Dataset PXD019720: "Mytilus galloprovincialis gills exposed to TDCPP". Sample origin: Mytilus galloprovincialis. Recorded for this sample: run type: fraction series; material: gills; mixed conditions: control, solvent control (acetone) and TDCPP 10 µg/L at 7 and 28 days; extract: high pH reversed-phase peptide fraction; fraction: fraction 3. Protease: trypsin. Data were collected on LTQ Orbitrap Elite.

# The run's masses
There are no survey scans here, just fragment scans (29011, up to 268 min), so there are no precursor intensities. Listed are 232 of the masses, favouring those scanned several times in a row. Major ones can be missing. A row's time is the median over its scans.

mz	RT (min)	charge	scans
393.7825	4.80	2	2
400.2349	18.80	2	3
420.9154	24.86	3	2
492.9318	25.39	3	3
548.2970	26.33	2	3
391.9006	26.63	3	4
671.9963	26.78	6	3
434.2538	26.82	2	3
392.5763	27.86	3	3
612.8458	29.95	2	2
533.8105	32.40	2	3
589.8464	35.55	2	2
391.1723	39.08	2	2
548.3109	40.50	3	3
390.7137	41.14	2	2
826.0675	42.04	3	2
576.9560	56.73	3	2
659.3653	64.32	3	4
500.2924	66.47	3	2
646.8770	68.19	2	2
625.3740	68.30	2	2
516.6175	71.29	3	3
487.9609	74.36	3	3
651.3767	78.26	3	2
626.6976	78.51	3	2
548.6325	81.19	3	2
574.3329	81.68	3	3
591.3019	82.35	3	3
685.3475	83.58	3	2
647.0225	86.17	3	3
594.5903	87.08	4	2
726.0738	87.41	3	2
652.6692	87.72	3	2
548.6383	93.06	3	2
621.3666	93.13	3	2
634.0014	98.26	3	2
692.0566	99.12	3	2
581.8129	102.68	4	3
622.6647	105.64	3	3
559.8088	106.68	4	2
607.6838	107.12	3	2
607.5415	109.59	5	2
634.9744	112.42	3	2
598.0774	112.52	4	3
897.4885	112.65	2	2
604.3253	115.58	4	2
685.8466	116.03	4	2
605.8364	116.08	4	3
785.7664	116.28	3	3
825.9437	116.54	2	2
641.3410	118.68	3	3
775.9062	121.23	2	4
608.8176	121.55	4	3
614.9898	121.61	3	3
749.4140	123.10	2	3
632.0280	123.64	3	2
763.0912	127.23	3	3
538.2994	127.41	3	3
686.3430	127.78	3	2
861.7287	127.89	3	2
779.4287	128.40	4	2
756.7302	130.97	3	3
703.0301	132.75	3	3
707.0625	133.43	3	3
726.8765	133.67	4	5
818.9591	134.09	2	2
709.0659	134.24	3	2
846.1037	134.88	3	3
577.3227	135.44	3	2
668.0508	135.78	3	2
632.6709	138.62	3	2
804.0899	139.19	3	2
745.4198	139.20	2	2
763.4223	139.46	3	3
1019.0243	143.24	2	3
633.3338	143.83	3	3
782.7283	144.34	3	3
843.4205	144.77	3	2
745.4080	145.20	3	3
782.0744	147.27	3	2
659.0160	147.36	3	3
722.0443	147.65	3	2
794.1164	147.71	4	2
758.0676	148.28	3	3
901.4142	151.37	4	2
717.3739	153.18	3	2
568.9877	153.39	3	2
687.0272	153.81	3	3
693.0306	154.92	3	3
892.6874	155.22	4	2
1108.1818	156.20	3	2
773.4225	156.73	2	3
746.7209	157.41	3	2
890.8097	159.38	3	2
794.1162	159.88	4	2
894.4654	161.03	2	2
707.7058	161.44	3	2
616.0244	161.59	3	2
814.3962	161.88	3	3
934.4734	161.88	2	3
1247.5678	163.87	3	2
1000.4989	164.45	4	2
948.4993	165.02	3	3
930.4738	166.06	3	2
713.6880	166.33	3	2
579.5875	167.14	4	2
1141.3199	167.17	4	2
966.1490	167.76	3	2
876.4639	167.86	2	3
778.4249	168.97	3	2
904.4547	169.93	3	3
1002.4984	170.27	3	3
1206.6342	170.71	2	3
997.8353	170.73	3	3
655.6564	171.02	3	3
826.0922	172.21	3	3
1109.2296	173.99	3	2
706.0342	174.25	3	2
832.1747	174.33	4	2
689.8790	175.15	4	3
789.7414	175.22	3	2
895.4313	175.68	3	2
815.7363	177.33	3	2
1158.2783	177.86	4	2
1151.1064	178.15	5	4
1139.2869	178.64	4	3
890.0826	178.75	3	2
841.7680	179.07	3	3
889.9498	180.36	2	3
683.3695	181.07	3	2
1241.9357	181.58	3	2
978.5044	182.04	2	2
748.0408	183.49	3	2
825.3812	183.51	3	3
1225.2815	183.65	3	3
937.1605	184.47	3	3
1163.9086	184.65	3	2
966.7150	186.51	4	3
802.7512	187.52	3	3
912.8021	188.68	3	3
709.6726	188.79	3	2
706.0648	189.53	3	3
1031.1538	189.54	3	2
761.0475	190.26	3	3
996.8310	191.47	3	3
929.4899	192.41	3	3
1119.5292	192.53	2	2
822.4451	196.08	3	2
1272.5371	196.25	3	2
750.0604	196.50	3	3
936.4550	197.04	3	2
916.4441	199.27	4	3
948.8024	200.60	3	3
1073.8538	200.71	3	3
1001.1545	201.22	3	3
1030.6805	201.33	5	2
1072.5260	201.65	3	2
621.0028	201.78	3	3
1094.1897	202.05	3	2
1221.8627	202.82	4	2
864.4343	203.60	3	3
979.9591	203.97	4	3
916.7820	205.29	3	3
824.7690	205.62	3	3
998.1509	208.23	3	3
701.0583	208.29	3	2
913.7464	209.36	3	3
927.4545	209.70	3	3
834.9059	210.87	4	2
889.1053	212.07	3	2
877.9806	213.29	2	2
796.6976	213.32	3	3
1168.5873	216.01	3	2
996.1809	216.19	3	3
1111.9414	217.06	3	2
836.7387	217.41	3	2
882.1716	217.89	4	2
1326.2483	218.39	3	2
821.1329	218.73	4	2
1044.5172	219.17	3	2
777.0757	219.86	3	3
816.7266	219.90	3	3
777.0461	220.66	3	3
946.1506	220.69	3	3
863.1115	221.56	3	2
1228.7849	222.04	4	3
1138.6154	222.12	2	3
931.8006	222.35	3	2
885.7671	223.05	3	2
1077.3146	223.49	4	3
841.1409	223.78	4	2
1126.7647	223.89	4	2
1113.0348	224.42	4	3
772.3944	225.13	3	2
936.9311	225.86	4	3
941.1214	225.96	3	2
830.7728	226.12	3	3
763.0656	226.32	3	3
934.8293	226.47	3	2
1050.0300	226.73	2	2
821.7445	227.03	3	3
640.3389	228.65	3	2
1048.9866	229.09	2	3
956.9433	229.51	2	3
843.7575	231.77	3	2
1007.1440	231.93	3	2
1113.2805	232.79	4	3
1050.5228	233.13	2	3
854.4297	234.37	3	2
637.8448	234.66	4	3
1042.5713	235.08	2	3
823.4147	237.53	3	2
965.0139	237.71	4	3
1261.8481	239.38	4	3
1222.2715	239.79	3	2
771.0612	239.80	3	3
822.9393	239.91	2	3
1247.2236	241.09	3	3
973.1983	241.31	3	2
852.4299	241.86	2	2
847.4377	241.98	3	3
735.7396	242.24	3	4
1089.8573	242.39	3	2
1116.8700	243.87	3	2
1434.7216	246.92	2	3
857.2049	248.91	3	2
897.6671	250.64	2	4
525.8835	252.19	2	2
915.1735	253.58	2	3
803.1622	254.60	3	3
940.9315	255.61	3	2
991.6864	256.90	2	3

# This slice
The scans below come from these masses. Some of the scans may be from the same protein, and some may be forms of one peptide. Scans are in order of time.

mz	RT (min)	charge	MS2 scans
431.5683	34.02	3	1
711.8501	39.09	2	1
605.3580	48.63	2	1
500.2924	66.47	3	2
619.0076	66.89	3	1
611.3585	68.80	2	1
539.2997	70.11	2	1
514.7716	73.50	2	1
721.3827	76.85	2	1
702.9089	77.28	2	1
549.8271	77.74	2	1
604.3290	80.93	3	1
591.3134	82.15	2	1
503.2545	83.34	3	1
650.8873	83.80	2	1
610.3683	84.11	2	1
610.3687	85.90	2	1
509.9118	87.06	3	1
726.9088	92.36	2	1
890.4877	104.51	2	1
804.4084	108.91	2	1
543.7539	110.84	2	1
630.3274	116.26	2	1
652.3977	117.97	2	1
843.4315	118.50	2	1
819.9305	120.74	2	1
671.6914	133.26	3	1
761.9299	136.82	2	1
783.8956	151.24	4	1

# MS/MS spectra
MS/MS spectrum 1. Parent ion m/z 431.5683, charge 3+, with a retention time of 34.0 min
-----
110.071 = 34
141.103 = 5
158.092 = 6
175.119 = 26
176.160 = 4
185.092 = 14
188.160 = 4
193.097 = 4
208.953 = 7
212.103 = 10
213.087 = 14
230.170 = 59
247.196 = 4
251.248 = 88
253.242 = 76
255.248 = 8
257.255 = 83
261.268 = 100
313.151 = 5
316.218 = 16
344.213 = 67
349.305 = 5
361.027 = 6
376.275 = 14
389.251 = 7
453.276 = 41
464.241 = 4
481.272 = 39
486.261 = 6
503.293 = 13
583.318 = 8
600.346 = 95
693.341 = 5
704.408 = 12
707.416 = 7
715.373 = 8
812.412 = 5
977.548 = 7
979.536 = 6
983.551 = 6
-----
Top candidate: (+229.16)-NHPDPNTLR 0.99
Protein: Uncharacterized protein (MGAL_10B064317, A0A8B6C5X8)
Fragment annotation:
* 110.07 = imm H
* 158.09 = y1-NH3
* 175.12 = y1
* 185.09 = int(PD-CO)
* 212.10 = int(PN)
* 213.09 = int(PD)
* 230.17 = tag ion
* 313.15 = int(PNT)
* 316.22 = a1
* 344.21 = b1
* 389.25 = y3
* 453.28 = a2
* 464.24 = b2-NH3
* 481.27 = b2
* 503.29 = y4
* 583.32 = y5-NH3
* 600.35 = y5
* 715.37 = y6

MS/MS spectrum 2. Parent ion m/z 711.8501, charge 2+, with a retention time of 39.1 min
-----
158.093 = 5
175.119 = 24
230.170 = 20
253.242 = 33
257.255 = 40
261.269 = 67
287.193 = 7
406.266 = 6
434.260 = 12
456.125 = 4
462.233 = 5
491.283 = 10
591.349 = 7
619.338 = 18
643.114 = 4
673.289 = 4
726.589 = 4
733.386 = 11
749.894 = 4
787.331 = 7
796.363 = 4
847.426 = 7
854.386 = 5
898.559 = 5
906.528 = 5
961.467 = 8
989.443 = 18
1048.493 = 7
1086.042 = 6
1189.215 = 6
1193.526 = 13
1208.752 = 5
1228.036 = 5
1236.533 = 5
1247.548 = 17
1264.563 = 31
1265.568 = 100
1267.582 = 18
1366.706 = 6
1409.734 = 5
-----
Top candidate: (+229.16)-GFGQNNNSAER 0.99
Protein: Splicing factor, arginine/serine-rich 4/5/6 (MGAL_10B067788, A0A8B6GG35)
Fragment annotation:
* 158.09 = y1-NH3
* 175.12 = y1
* 230.17 = tag ion
* 287.19 = b1
* 406.27 = a2
* 434.26 = b2
* 462.23 = y4
* 491.28 = b3
* 591.35 = a4
* 619.34 = b4
* 673.29 = y6-NH3
* 733.39 = b5
* 787.33 = y7-NH3
* 847.43 = b6
* 961.47 = b7
* 989.44 = y9
* 1048.49 = b8

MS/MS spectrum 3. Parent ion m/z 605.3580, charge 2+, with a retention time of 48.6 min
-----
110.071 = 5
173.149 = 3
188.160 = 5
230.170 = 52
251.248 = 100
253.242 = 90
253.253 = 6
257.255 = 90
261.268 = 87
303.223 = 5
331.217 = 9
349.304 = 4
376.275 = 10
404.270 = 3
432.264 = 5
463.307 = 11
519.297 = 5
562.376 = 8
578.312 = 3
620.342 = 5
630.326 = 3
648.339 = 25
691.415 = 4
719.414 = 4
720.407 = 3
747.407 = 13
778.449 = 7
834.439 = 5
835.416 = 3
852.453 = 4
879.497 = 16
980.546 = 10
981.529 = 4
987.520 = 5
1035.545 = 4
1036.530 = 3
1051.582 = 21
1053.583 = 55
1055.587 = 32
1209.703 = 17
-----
Top candidate: (+229.16)-TTSEVSK(+229.16) 0.95
Protein: Flotillin (MGAL_10B055719, A0A8B6CV11)
Fragment annotation:
* 230.17 = tag ion
* 303.22 = a1
* 331.22 = b1
* 376.28 = y1
* 404.27 = a2
* 432.26 = b2
* 463.31 = y2
* 519.30 = b3
* 562.38 = y3
* 620.34 = a4
* 630.33 = b4-H2O
* 648.34 = b4
* 691.42 = y4
* 719.41 = a5
* 747.41 = b5
* 778.45 = y5
* 834.44 = b6
* 879.50 = y6
* 1209.70 = prec

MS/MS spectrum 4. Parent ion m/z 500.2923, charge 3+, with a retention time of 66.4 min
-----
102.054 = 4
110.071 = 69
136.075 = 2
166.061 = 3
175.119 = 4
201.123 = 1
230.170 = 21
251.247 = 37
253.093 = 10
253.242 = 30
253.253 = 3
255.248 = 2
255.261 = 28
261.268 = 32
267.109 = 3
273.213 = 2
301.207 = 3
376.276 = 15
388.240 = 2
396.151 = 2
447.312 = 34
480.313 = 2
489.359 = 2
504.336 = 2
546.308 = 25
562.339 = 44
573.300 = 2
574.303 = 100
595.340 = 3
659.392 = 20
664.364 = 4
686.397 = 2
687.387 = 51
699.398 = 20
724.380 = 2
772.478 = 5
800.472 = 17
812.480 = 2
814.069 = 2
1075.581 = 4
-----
Top candidate: (+229.16)-ASGEIIHDAK(+229.16) 0.99
Protein: NADH dehydrogenase (Ubiquinone) 1 beta subcomplex subunit 2 (MGAL_10B053600, A0A8B6FUE6)
Fragment annotation:
* 102.05 = imm E
* 110.07 = imm H
* 230.17 = tag ion
* 253.09 = int(HD)
* 273.21 = a1
* 301.21 = b1
* 376.28 = y1
* 388.24 = b2
* 447.31 = y2
* 546.31 = a4
* 562.34 = y3
* 574.30 = b4
* 659.39 = a5
* 687.39 = b5
* 699.40 = y4
* 772.48 = a6
* 800.47 = b6
* 812.48 = y5

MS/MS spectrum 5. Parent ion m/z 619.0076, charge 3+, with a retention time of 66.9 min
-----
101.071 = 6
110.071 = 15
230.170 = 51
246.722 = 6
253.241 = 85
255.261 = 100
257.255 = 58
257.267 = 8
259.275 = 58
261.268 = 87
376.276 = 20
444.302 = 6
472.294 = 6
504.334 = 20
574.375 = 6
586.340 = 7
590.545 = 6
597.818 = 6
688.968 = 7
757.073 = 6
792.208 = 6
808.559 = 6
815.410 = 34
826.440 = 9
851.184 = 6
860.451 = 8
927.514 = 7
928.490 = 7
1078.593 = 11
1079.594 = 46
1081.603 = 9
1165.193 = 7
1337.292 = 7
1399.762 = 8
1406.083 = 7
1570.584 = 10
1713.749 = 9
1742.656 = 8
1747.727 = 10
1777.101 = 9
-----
Top candidate: (+229.16)-ELNNDIAQSHGAK(+229.16) 0.99
Protein: Uncharacterized protein (MGAL_10B000128, A0A8B6DW08)
Fragment annotation:
* 101.07 = imm Q
* 110.07 = imm H
* 230.17 = tag ion
* 376.28 = y1
* 444.30 = a2
* 472.29 = b2
* 504.33 = y3
* 586.34 = b3
* 815.41 = b5
* 927.51 = y7
* 928.49 = b6

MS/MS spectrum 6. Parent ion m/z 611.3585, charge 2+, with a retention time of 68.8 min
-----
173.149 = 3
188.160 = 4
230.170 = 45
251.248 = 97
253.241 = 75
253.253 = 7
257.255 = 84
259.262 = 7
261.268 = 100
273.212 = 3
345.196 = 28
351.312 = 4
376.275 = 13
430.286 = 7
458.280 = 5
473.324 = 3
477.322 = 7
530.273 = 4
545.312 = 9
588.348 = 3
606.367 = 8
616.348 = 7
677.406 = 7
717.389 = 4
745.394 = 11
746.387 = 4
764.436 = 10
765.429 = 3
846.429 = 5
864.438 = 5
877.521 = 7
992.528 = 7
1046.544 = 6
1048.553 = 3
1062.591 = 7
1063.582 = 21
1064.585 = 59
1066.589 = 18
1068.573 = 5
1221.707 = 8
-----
Top candidate: (+229.16)-DISAETK(+229.16) 0.99
Protein: 26S proteasome non-ATPase regulatory subunit 13 (MGAL_10B048711, A0A8B6FUG8)
Fragment annotation:
* 230.17 = tag ion
* 345.20 = b1
* 376.28 = y1
* 430.29 = a2
* 458.28 = b2
* 477.32 = y2
* 545.31 = b3
* 588.35 = y3-H2O
* 606.37 = y3
* 616.35 = b4
* 677.41 = y4
* 745.39 = b5
* 764.44 = y5
* 846.43 = b6
* 877.52 = y6
* 1221.71 = prec

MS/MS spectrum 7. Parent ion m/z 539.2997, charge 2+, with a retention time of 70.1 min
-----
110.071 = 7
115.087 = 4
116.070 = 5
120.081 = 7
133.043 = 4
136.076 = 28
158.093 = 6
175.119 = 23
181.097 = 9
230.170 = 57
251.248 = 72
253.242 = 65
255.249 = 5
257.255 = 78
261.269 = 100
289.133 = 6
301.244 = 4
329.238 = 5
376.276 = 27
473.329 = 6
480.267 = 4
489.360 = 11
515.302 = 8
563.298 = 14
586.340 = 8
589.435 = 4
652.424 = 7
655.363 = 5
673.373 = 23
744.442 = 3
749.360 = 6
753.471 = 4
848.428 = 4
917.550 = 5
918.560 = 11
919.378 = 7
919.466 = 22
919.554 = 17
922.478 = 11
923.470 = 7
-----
Top candidate: (+229.16)-VADASVMR 0.99
Protein: Choline dehydrogenase (MGAL_10B064129, A0A8B6G127)
Fragment annotation:
* 158.09 = y1-NH3
* 175.12 = y1
* 230.17 = tag ion
* 289.13 = y2-NH3
* 301.24 = a1
* 329.24 = b1
* 515.30 = b3
* 563.30 = y5
* 586.34 = b4
* 655.36 = b5-H2O
* 673.37 = b5
* 749.36 = y7

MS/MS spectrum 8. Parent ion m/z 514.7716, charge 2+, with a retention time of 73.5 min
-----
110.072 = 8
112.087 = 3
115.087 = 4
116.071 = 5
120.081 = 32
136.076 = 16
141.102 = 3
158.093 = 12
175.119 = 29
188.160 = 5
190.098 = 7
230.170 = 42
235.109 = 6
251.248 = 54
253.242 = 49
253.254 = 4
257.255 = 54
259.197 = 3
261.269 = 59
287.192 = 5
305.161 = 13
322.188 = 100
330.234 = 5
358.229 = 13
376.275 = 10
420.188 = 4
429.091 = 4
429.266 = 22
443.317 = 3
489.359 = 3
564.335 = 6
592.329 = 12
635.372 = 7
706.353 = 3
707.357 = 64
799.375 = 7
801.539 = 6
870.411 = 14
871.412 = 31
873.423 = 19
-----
Top candidate: (+229.16)-GAAYDFR 0.99
Protein: Lysophospholipase III (MGAL_10B048861, A0A8B6FFE2)
Fragment annotation:
* 112.09 = imm R-NH3
* 120.08 = imm F
* 136.08 = imm Y
* 158.09 = y1-NH3
* 175.12 = y1
* 230.17 = tag ion
* 235.11 = int(AY)
* 259.20 = a1
* 287.19 = b1
* 305.16 = y2-NH3
* 322.19 = y2
* 330.23 = a2
* 358.23 = b2
* 420.19 = y3-NH3
* 429.27 = b3
* 564.34 = a4
* 592.33 = b4
* 707.36 = b5

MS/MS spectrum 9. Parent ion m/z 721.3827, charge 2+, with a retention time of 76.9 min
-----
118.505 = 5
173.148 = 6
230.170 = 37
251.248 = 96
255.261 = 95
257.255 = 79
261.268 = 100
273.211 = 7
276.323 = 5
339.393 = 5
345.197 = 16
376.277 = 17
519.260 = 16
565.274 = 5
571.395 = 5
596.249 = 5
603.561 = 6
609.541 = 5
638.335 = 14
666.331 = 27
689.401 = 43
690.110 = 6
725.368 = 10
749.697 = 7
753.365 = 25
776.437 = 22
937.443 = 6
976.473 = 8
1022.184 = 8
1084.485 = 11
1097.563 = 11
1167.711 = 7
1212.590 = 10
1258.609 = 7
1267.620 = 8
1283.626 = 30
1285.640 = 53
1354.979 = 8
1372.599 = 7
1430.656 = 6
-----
Top candidate: (+229.16)-DSSFSPSEK(+229.16) 0.99
Protein: Thioredoxin domain-containing protein (MGAL_10B068796, A0A8B6HM16)
Fragment annotation:
* 230.17 = tag ion
* 345.20 = b1
* 376.28 = y1
* 519.26 = b3
* 638.34 = a4
* 666.33 = b4
* 689.40 = y4
* 725.37 = a5
* 753.37 = b5
* 776.44 = y5
* 937.44 = b7
* 1097.56 = y8

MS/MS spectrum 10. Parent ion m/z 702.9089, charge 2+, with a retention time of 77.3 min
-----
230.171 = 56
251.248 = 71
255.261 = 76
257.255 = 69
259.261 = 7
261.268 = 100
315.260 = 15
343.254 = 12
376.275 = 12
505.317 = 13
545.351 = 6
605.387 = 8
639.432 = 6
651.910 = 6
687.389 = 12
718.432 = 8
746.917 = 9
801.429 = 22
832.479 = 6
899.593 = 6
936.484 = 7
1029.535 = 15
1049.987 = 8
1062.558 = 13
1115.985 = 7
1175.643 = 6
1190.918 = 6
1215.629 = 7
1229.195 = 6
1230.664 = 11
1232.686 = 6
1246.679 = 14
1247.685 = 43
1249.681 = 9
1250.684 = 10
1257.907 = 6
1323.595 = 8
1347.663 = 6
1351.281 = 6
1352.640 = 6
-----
Top candidate: (+229.16)-LTENNVEK(+229.16) 0.99
Protein: Mitochondria-eating protein (MGAL_10B062570, A0A8B6BF25)
Fragment annotation:
* 230.17 = tag ion
* 315.26 = a1
* 343.25 = b1
* 376.28 = y1
* 505.32 = y2
* 545.35 = a3
* 687.39 = b4
* 718.43 = y4
* 801.43 = b5
* 832.48 = y5
* 1029.54 = b7
* 1062.56 = y7

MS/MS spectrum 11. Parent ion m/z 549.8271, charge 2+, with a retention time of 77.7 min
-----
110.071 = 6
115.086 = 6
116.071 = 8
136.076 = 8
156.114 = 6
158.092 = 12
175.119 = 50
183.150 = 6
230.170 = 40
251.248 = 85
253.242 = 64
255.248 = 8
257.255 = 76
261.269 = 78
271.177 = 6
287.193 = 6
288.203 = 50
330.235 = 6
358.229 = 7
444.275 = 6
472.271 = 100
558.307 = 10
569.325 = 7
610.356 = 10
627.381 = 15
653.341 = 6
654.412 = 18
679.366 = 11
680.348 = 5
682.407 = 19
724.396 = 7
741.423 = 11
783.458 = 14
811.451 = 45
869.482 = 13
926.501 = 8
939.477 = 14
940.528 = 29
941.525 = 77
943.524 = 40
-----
Top candidate: (+229.16)-GANPIEIR 0.99
Protein: Chaperonin GroEL (MGAL_10B065034, A0A8B6GSX9)
Fragment annotation:
* 158.09 = y1-NH3
* 175.12 = y1
* 230.17 = tag ion
* 271.18 = y2-NH3
* 287.19 = b1
* 288.20 = y2
* 330.24 = a2
* 358.23 = b2
* 444.28 = a3
* 472.27 = b3
* 569.33 = b4
* 610.36 = y5-NH3
* 627.38 = y5
* 654.41 = a5
* 682.41 = b5
* 724.40 = y6-NH3
* 741.42 = y6
* 783.46 = a6
* 811.45 = b6

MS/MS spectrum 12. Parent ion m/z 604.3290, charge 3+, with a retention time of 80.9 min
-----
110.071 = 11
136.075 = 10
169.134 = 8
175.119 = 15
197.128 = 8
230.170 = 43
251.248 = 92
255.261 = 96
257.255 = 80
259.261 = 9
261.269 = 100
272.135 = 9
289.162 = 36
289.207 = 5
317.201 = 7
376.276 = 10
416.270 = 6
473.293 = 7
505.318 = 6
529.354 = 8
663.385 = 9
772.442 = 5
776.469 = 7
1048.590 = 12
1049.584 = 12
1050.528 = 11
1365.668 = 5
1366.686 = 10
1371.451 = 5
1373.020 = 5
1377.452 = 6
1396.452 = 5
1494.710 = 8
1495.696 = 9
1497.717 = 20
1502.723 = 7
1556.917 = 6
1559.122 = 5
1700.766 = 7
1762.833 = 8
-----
Top candidate: (+229.16)-SVLNEYDK(+229.16)DNR 0.90
Protein: Thioredoxin domain-containing protein (MGAL_10B068796, A0A8B6HM16)
Fragment annotation:
* 136.08 = imm Y
* 175.12 = y1
* 230.17 = tag ion
* 272.14 = y2-NH3
* 289.16 = y2
* 289.21 = a1
* 317.20 = b1
* 416.27 = b2
* 529.35 = b3
* 772.44 = b5
* 1050.53 = b7

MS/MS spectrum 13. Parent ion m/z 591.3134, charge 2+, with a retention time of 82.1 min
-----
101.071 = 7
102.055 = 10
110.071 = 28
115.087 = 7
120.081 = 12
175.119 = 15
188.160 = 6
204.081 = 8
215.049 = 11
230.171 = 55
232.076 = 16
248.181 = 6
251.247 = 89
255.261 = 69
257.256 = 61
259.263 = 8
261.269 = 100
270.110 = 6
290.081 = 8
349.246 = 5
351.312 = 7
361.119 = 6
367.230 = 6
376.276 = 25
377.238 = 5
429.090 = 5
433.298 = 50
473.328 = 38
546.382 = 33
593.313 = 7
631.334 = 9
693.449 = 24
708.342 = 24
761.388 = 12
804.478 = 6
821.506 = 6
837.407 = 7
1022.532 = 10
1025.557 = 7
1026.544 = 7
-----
Top candidate: AC(+57.02)EQFLGK(+229.16) 0.99
Protein: Flotillin (MGAL_10B055719, A0A8B6CV11)
Fragment annotation:
* 101.07 = imm Q
* 102.06 = imm E
* 120.08 = imm F
* 204.08 = a2
* 230.17 = tag ion
* 232.08 = b2
* 361.12 = b3
* 376.28 = y1
* 433.30 = y2
* 546.38 = y3
* 693.45 = y4
* 804.48 = y5-NH3
* 821.51 = y5

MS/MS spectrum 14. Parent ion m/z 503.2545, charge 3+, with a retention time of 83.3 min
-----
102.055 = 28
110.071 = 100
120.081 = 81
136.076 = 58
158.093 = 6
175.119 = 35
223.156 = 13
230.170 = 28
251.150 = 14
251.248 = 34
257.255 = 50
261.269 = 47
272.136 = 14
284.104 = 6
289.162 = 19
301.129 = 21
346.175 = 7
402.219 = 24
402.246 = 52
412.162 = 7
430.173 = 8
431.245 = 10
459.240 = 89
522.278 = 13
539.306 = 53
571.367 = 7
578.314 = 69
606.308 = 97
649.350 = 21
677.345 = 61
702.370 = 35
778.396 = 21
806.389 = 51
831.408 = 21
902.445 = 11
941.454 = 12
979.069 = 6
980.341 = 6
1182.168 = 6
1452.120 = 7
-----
Top candidate: (+229.16)-GDGFAEYHLNR 0.99
Protein: Uncharacterized protein (MGAL_10B064317, A0A8B6C5X8)
Fragment annotation:
* 102.06 = imm E
* 110.07 = imm H
* 120.08 = imm F
* 136.08 = imm Y
* 158.09 = y1-NH3
* 175.12 = y1
* 223.16 = int(HL-CO)
* 230.17 = tag ion
* 251.15 = int(HL)
* 272.14 = y2-NH3
* 289.16 = y2
* 301.13 = int(YH)
* 402.22 = b2
* 402.25 = y3
* 412.16 = int(EYH-H2O)
* 430.17 = int(EYH)
* 431.25 = a3
* 459.24 = b3
* 522.28 = y4-NH3
* 539.31 = y4
* 578.31 = a4
* 606.31 = b4
* 649.35 = a5
* 677.35 = b5
* 702.37 = y5
* 778.40 = a6
* 806.39 = b6
* 831.41 = y6
* 902.45 = y7

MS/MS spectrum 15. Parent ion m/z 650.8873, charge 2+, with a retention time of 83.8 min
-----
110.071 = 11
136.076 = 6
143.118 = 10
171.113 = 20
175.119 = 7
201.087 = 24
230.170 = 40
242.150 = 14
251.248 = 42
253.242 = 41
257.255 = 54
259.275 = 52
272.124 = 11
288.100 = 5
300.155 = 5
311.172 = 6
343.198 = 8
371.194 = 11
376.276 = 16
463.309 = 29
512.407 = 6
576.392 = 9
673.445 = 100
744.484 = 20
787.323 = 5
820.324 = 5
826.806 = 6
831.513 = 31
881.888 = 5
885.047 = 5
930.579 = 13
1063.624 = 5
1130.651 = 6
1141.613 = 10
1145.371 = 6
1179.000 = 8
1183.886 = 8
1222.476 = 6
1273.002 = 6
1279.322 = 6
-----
Top candidate: VAAEVSAPLSK(+229.16) 0.99
Protein: Flotillin (MGAL_10B055719, A0A8B6CV11)
Fragment annotation:
* 143.12 = a2
* 171.11 = b2
* 201.09 = int(AE)
* 230.17 = tag ion
* 242.15 = b3
* 272.12 = int(AAE)
* 300.16 = int(AEV)
* 343.20 = a4
* 371.19 = b4
* 376.28 = y1
* 463.31 = y2
* 576.39 = y3
* 673.45 = y4
* 744.48 = y5
* 831.51 = y6
* 930.58 = y7

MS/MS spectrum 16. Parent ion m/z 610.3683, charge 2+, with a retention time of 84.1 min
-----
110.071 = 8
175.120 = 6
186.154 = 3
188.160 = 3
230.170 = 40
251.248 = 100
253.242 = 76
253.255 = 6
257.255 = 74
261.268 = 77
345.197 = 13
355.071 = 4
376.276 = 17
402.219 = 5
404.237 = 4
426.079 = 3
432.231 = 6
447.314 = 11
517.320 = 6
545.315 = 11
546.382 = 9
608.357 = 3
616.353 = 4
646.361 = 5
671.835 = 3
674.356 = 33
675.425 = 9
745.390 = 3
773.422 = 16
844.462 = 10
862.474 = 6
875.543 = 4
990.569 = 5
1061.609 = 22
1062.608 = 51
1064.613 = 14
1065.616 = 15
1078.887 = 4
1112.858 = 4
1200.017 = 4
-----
Top candidate: (+229.16)-DSLEVAK(+229.16) 0.98
Protein: Uncharacterized protein (MGAL_10B004787, A0A8B6G0Z7)
Fragment annotation:
* 230.17 = tag ion
* 345.20 = b1
* 376.28 = y1
* 404.24 = a2
* 432.23 = b2
* 447.31 = y2
* 517.32 = a3
* 545.32 = b3
* 546.38 = y3
* 646.36 = a4
* 674.36 = b4
* 675.43 = y4
* 773.42 = b5
* 844.46 = b6
* 875.54 = y6

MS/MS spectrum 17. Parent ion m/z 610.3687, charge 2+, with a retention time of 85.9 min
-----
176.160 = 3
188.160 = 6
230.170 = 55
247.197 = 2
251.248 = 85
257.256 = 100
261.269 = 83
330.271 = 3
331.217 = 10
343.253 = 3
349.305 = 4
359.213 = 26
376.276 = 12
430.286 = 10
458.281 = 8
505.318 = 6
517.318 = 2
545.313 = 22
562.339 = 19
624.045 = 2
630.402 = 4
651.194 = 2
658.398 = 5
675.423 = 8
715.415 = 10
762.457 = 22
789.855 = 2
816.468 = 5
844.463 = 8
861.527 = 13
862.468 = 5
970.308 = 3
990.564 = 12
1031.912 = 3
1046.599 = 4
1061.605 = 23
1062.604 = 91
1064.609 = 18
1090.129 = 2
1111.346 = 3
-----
Top candidate: (+229.16)-EVSLGEK(+229.16) 0.99
Protein: Uncharacterized protein (MGAL_10B064317, A0A8B6C5X8)
Fragment annotation:
* 230.17 = tag ion
* 331.22 = a1
* 359.21 = b1
* 376.28 = y1
* 430.29 = a2
* 458.28 = b2
* 505.32 = y2
* 517.32 = a3
* 545.31 = b3
* 562.34 = y3
* 630.40 = a4
* 658.40 = b4
* 675.42 = y4
* 715.42 = b5
* 762.46 = y5
* 816.47 = a6
* 844.46 = b6
* 861.53 = y6

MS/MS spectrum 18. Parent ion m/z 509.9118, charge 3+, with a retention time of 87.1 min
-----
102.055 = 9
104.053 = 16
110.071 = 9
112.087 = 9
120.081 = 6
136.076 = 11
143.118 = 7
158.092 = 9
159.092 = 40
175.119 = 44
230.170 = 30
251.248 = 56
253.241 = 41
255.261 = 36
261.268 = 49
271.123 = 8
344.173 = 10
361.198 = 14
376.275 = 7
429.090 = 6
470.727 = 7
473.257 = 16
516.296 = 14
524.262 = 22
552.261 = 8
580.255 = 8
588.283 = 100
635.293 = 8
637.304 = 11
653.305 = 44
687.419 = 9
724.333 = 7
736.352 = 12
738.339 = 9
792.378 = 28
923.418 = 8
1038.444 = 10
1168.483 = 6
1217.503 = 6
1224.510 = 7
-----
Top candidate: (+229.16)-GGEDMREYWR 0.99
Protein: Uncharacterized protein (MGAL_10B001469, A0A8B6CUP8)
Fragment annotation:
* 102.06 = imm E
* 104.05 = imm M
* 112.09 = imm R-NH3
* 136.08 = imm Y
* 158.09 = y1-NH3
* 159.09 = imm W
* 175.12 = y1
* 230.17 = tag ion
* 344.17 = y2-NH3
* 361.20 = y2
* 470.73 = y6^2+
* 473.26 = b3
* 524.26 = y3
* 580.26 = int(MREY)
* 588.28 = b4
* 635.29 = y4-H2O
* 653.31 = y4
* 792.38 = y5-NH3
* 923.42 = y6-NH3
* 1038.44 = y7-NH3
* 1224.51 = y9-NH3

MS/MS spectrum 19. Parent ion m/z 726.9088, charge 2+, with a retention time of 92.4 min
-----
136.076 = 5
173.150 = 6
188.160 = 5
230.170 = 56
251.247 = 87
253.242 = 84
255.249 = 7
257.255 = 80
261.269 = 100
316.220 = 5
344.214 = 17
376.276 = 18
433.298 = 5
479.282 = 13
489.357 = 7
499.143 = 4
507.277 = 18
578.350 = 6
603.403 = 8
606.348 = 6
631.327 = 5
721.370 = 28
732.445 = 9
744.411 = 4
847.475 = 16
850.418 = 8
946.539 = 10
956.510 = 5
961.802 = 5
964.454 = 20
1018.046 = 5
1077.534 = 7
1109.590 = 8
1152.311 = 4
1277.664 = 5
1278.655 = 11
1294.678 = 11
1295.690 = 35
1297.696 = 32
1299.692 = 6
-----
Top candidate: (+229.16)-NLDYDNIK(+229.16) 0.40
Protein: Cadherin domain-containing protein (MGAL_10B071601, A0A8B6GW69), if the peptide is right
Fragment annotation:
* 136.08 = imm Y
* 230.17 = tag ion
* 316.22 = a1
* 344.21 = b1
* 376.28 = y1
* 489.36 = y2
* 603.40 = y3
* 850.42 = b5
* 964.45 = b6
* 1077.53 = b7
* 1109.59 = y7

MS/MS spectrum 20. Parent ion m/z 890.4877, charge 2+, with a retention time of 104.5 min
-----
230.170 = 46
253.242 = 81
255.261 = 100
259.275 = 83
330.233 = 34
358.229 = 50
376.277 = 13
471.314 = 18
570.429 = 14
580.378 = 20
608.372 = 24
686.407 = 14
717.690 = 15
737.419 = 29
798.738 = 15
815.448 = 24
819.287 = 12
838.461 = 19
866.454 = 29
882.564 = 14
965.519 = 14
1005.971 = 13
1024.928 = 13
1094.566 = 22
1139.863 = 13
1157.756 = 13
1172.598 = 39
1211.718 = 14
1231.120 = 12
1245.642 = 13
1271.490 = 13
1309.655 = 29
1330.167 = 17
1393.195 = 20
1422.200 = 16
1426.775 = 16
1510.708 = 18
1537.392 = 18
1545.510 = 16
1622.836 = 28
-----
Top candidate: (+229.16)-QLHEEVEYFK(+229.16) 0.99
Protein: a variant or close relative of Putative C1q domain containing protein MgC1q6 (MgC1q6, F0V443)
Fragment annotation:
* 230.17 = tag ion
* 330.23 = a1
* 358.23 = b1
* 376.28 = y1
* 471.31 = b2
* 580.38 = a3
* 608.37 = b3
* 686.41 = y3
* 737.42 = b4
* 815.45 = y4
* 838.46 = a5
* 866.45 = b5
* 965.52 = b6
* 1094.57 = b7
* 1172.60 = y7
* 1309.66 = y8

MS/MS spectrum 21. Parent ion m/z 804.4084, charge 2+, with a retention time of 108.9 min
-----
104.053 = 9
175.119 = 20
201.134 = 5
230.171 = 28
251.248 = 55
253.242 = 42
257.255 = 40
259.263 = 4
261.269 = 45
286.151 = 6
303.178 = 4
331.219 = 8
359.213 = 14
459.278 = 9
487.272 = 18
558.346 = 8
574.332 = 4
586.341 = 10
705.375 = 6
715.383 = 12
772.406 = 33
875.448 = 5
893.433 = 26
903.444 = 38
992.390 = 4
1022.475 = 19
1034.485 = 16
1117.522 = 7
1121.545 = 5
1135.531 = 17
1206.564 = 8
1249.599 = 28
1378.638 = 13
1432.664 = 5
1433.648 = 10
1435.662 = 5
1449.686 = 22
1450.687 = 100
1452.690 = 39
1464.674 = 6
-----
Top candidate: (+229.16)-EQVEGMMTAVQR 0.99
Protein: Cadherin EGF LAG seven-pass G-type receptor 1 (MGAL_10B058960, A0A8B6F1B6)
Fragment annotation:
* 104.05 = imm M
* 175.12 = y1
* 230.17 = tag ion
* 286.15 = y2-NH3
* 303.18 = y2
* 331.22 = a1
* 359.21 = b1
* 459.28 = a2
* 487.27 = b2
* 558.35 = a3
* 574.33 = y5
* 586.34 = b3
* 705.38 = y6
* 715.38 = b4
* 772.41 = b5
* 875.45 = a6
* 893.43 = y8
* 903.44 = b6
* 1022.48 = y9
* 1034.49 = b7
* 1117.52 = b8-H2O
* 1121.55 = y10
* 1135.53 = b8
* 1206.56 = b9
* 1249.60 = y11

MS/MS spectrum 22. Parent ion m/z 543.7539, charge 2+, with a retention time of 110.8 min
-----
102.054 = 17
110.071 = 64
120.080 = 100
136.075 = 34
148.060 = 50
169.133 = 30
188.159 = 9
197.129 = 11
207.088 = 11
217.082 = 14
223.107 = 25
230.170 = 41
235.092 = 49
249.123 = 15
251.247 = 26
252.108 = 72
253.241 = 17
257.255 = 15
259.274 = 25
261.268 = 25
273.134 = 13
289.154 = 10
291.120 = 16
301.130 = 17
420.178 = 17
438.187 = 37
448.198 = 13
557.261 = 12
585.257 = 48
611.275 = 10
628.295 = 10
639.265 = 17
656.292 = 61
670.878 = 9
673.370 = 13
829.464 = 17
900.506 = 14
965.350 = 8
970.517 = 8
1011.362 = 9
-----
Top candidate: HNWFAPVSE 0.99
Protein: Uncharacterized protein (MGAL_10B001469, A0A8B6CUP8)
Fragment annotation:
* 102.05 = imm E
* 110.07 = imm H
* 120.08 = imm F
* 148.06 = y1
* 169.13 = int(PV-CO)
* 197.13 = int(PV)
* 217.08 = y2-H2O
* 235.09 = y2
* 252.11 = b2
* 273.13 = int(NW-CO)
* 301.13 = int(NW)
* 420.18 = b3-H2O
* 438.19 = b3
* 448.20 = int(NWF)
* 557.26 = a4
* 585.26 = b4
* 628.30 = a5
* 639.27 = b5-NH3
* 656.29 = b5

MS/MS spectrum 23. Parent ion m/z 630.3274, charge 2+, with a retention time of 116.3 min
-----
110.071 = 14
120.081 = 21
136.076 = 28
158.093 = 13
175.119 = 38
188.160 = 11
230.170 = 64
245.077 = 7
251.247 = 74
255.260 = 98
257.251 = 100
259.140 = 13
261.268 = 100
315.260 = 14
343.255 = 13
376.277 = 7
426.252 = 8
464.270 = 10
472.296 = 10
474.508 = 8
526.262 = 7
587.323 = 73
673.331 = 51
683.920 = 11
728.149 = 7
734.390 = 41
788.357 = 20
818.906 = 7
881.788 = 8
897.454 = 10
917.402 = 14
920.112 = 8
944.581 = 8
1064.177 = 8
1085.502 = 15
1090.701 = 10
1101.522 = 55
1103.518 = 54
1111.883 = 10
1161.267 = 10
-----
Top candidate: (+229.16)-IEDFYSTR 0.99
Protein: alpha-L-fucosidase (MGAL_10B077546, A0A8B6C5K4)
Fragment annotation:
* 120.08 = imm F
* 136.08 = imm Y
* 158.09 = y1-NH3
* 175.12 = y1
* 230.17 = tag ion
* 259.14 = y2-NH3
* 315.26 = a1
* 343.26 = b1
* 472.30 = b2
* 526.26 = y4
* 587.32 = b3
* 673.33 = y5
* 734.39 = b4
* 788.36 = y6
* 897.45 = b5
* 917.40 = y7

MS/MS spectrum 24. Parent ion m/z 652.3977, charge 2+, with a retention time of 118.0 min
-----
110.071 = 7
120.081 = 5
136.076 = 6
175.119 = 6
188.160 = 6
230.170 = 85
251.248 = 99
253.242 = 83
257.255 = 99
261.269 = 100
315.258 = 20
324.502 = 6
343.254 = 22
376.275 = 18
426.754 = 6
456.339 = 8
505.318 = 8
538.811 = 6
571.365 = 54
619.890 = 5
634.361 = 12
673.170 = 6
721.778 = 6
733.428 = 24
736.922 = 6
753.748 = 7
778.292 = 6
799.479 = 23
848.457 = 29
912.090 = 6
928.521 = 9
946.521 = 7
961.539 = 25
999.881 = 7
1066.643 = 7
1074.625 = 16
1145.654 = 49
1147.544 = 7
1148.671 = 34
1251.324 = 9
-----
Top candidate: (+229.16)-LIDVEEK(+229.16) 0.90
Protein: Flotillin (MGAL_10B055719, A0A8B6CV11)
Fragment annotation:
* 230.17 = tag ion
* 315.26 = a1
* 343.25 = b1
* 376.28 = y1
* 456.34 = b2
* 505.32 = y2
* 571.37 = b3
* 634.36 = y3
* 733.43 = y4
* 799.48 = b5
* 848.46 = y5
* 928.52 = b6
* 961.54 = y6

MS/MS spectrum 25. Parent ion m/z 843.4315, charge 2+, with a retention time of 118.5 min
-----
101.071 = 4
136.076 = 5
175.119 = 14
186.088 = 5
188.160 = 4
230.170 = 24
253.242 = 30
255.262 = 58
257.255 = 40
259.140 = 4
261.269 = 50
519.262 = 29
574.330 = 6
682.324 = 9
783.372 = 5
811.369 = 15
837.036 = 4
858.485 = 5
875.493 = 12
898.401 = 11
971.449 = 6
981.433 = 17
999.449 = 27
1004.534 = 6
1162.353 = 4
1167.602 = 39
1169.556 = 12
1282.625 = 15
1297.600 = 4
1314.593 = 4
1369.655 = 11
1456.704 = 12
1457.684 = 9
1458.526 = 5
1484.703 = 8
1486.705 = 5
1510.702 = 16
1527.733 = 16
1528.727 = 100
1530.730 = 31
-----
Top candidate: (+229.16)-SSDYESTIGQLTR 0.99
Protein: Paramyosin (catchin, Q9U0S5)
Fragment annotation:
* 101.07 = imm Q
* 136.08 = imm Y
* 175.12 = y1
* 230.17 = tag ion
* 259.14 = y2-NH3
* 519.26 = b3
* 574.33 = y5
* 682.32 = b4
* 783.37 = a5
* 811.37 = b5
* 875.49 = y8
* 898.40 = b6
* 971.45 = a7
* 981.43 = b7-H2O
* 999.45 = b7
* 1004.53 = y9
* 1167.60 = y10
* 1169.56 = b9
* 1282.63 = y11
* 1297.60 = b10
* 1369.66 = y12

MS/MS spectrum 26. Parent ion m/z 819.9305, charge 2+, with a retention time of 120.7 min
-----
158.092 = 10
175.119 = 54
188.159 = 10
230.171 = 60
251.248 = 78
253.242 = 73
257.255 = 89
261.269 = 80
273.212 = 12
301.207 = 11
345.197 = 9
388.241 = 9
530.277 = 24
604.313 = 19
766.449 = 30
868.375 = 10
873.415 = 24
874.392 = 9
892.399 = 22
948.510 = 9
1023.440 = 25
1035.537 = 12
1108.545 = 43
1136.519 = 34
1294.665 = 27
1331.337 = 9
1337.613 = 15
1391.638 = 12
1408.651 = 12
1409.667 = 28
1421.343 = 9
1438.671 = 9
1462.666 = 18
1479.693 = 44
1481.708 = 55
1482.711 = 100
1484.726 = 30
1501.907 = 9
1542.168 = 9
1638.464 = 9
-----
Top candidate: (+229.16)-DATSPGDYTLTLR 0.90
Protein: Phosphoinositide-3-kinase, regulatory subunit (MGAL_10B072338, A0A8B6DN75)
Fragment annotation:
* 158.09 = y1-NH3
* 175.12 = y1
* 230.17 = tag ion
* 345.20 = b1
* 388.24 = a2
* 604.31 = b4
* 766.45 = y6
* 873.42 = b7
* 1294.67 = y12

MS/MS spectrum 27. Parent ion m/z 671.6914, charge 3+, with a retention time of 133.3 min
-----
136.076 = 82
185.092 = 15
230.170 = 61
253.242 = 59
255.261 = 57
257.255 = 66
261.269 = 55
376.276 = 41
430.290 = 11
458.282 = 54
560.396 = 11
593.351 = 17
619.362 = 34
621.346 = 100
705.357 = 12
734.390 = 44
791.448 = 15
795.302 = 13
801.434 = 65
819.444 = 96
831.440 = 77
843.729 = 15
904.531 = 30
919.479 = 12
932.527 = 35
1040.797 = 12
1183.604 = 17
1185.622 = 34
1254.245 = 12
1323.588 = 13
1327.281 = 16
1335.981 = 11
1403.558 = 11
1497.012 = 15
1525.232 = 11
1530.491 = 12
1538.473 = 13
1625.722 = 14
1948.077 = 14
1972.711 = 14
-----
Top candidate: (+229.16)-VEYPTLYSPDNEK(+229.16) 0.99
Protein: Glutathione S-transferase 3, mitochondrial (MGAL_10B073118, A0A8B6FZP1)
Fragment annotation:
* 136.08 = imm Y
* 185.09 = int(SP)
* 230.17 = tag ion
* 376.28 = y1
* 430.29 = a2
* 458.28 = b2
* 593.35 = a3
* 619.36 = y3
* 621.35 = b3
* 734.39 = y4
* 791.45 = a5
* 801.43 = b5-H2O
* 819.44 = b5
* 831.44 = y5
* 904.53 = a6
* 932.53 = b6

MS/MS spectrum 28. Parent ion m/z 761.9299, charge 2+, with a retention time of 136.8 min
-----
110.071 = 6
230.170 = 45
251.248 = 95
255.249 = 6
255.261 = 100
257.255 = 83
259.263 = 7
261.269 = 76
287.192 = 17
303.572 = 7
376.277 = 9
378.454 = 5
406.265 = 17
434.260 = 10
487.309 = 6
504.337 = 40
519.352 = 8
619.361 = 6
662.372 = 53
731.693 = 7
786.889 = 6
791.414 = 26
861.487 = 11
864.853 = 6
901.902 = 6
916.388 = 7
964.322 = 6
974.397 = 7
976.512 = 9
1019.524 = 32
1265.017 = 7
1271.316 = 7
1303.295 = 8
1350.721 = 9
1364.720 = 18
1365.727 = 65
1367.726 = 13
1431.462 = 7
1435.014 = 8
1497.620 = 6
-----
Top candidate: (+229.16)-GFIDEIDQK(+229.16) 0.99
Protein: 26S proteasome non-ATPase regulatory subunit 13 (MGAL_10B048711, A0A8B6FUG8)
Fragment annotation:
* 230.17 = tag ion
* 287.19 = b1
* 376.28 = y1
* 406.27 = a2
* 434.26 = b2
* 487.31 = y2-NH3
* 504.34 = y2
* 519.35 = a3
* 619.36 = y3
* 662.37 = b4
* 791.41 = b5
* 861.49 = y5
* 976.51 = y6
* 1019.52 = b7

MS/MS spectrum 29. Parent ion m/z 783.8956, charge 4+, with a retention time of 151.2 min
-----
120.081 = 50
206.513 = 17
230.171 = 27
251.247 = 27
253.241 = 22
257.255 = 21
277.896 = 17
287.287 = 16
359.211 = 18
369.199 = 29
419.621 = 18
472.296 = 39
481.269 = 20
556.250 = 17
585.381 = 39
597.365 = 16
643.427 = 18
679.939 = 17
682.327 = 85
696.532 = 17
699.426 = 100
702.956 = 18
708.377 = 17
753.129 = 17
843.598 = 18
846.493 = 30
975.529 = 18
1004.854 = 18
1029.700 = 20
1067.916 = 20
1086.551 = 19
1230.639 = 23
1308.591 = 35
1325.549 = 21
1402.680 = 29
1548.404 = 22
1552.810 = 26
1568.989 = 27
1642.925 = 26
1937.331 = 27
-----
Top candidate: (+229.16)-EIINFEEAENVNVGDLQAHVPTDHGR 0.90
Protein: Twinfilin (MGAL_10B039668, A0A8B6C4B5)
Fragment annotation:
* 120.08 = imm F
* 230.17 = tag ion
* 359.21 = b1
* 369.20 = y3
* 472.30 = b2
* 585.38 = b3
* 682.33 = y6
* 699.43 = b4
* 846.49 = b5
* 975.53 = b6
* 1230.64 = y11
* 1402.68 = y13

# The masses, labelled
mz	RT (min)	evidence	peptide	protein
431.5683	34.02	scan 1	(+229.16)-NHPDPNTLR	Uncharacterized protein (A0A8B6C5X8)
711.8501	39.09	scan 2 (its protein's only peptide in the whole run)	(+229.16)-GFGQNNNSAER	Splicing factor, arginine/serine-rich 4/5/6 (A0A8B6GG35) (rests on one peptide)
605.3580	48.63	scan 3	(+229.16)-TTSEVSK(+229.16)	Flotillin (A0A8B6CV11)
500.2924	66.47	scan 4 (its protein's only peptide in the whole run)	(+229.16)-ASGEIIHDAK(+229.16)	NADH dehydrogenase (Ubiquinone) 1 beta subcomplex subunit 2 (A0A8B6FUE6) (rests on one peptide)
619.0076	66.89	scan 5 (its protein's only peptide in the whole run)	(+229.16)-ELNNDIAQSHGAK(+229.16)	Uncharacterized protein (A0A8B6DW08) (rests on one peptide)
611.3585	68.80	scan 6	(+229.16)-DISAETK(+229.16)	26S proteasome non-ATPase regulatory subunit 13 (A0A8B6FUG8)
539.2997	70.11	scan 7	(+229.16)-VADASVMR	Choline dehydrogenase (A0A8B6G127)
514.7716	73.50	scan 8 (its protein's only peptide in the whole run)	(+229.16)-GAAYDFR	Lysophospholipase III (A0A8B6FFE2) (rests on one peptide)
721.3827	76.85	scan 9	(+229.16)-DSSFSPSEK(+229.16)	Thioredoxin domain-containing protein (A0A8B6HM16)
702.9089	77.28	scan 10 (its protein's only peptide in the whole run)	(+229.16)-LTENNVEK(+229.16)	Mitochondria-eating protein (A0A8B6BF25) (rests on one peptide)
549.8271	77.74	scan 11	(+229.16)-GANPIEIR	Chaperonin GroEL (A0A8B6GSX9)
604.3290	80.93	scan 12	(+229.16)-SVLNEYDK(+229.16)DNR	Thioredoxin domain-containing protein (A0A8B6HM16)
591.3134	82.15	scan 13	AC(+57.02)EQFLGK(+229.16)	Flotillin (A0A8B6CV11)
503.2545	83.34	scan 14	(+229.16)-GDGFAEYHLNR	Uncharacterized protein (A0A8B6C5X8)
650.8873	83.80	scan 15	VAAEVSAPLSK(+229.16)	Flotillin (A0A8B6CV11)
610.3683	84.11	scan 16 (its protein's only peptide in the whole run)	(+229.16)-DSLEVAK(+229.16)	Uncharacterized protein (A0A8B6G0Z7) (rests on one peptide)
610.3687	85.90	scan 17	(+229.16)-EVSLGEK(+229.16)	Uncharacterized protein (A0A8B6C5X8)
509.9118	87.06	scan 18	(+229.16)-GGEDMREYWR	Uncharacterized protein (A0A8B6CUP8)
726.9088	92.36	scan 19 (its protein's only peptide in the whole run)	(+229.16)-NLDYDNIK(+229.16) (only a guess)	Cadherin domain-containing protein (A0A8B6GW69), if the peptide is right (rests on one peptide)
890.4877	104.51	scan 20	(+229.16)-QLHEEVEYFK(+229.16)	a variant or close relative of MgC1q6
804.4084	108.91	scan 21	(+229.16)-EQVEGMMTAVQR	Cadherin EGF LAG seven-pass G-type receptor 1 (A0A8B6F1B6)
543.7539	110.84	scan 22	HNWFAPVSE	Uncharacterized protein (A0A8B6CUP8)
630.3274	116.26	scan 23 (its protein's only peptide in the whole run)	(+229.16)-IEDFYSTR	alpha-L-fucosidase (A0A8B6C5K4) (rests on one peptide)
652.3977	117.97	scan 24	(+229.16)-LIDVEEK(+229.16)	Flotillin (A0A8B6CV11)
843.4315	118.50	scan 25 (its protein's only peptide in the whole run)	(+229.16)-SSDYESTIGQLTR	catchin (rests on one peptide)
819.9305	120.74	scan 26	(+229.16)-DATSPGDYTLTLR	Phosphoinositide-3-kinase, regulatory subunit (A0A8B6DN75)
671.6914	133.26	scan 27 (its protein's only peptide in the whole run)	(+229.16)-VEYPTLYSPDNEK(+229.16)	Glutathione S-transferase 3, mitochondrial (A0A8B6FZP1) (rests on one peptide)
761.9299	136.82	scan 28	(+229.16)-GFIDEIDQK(+229.16)	26S proteasome non-ATPase regulatory subunit 13 (A0A8B6FUG8)
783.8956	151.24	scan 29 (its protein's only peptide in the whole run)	(+229.16)-EIINFEEAENVNVGDLQAHVPTDHGR	Twinfilin (A0A8B6C4B5) (rests on one peptide)

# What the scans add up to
- Scans 1, 14 and 17: 3 peptides of Uncharacterized protein (MGAL_10B064317, A0A8B6C5X8). These scans cover residues 25-42 and 45-53 of its 107 residues.
- Scans 3, 13, 15 and 24: 4 peptides of Flotillin (MGAL_10B055719, A0A8B6CV11). These scans cover residues 87-94, 267-273, 367-377 and 389-395 of its 424 residues.
- Scans 6 and 28: 2 peptides of 26S proteasome non-ATPase regulatory subunit 13 (MGAL_10B048711, A0A8B6FUG8). These scans cover residues 297-303 and 324-332 of its 378 residues.
- Scans 9 and 12: 2 peptides of Thioredoxin domain-containing protein (MGAL_10B068796, A0A8B6HM16). These scans cover residues 211-219 and 724-734 of its 918 residues.
- Scans 18 and 22: 2 peptides of Uncharacterized protein (MGAL_10B001469, A0A8B6CUP8). These scans cover residues 61-70 and 77-85 of its 85 residues.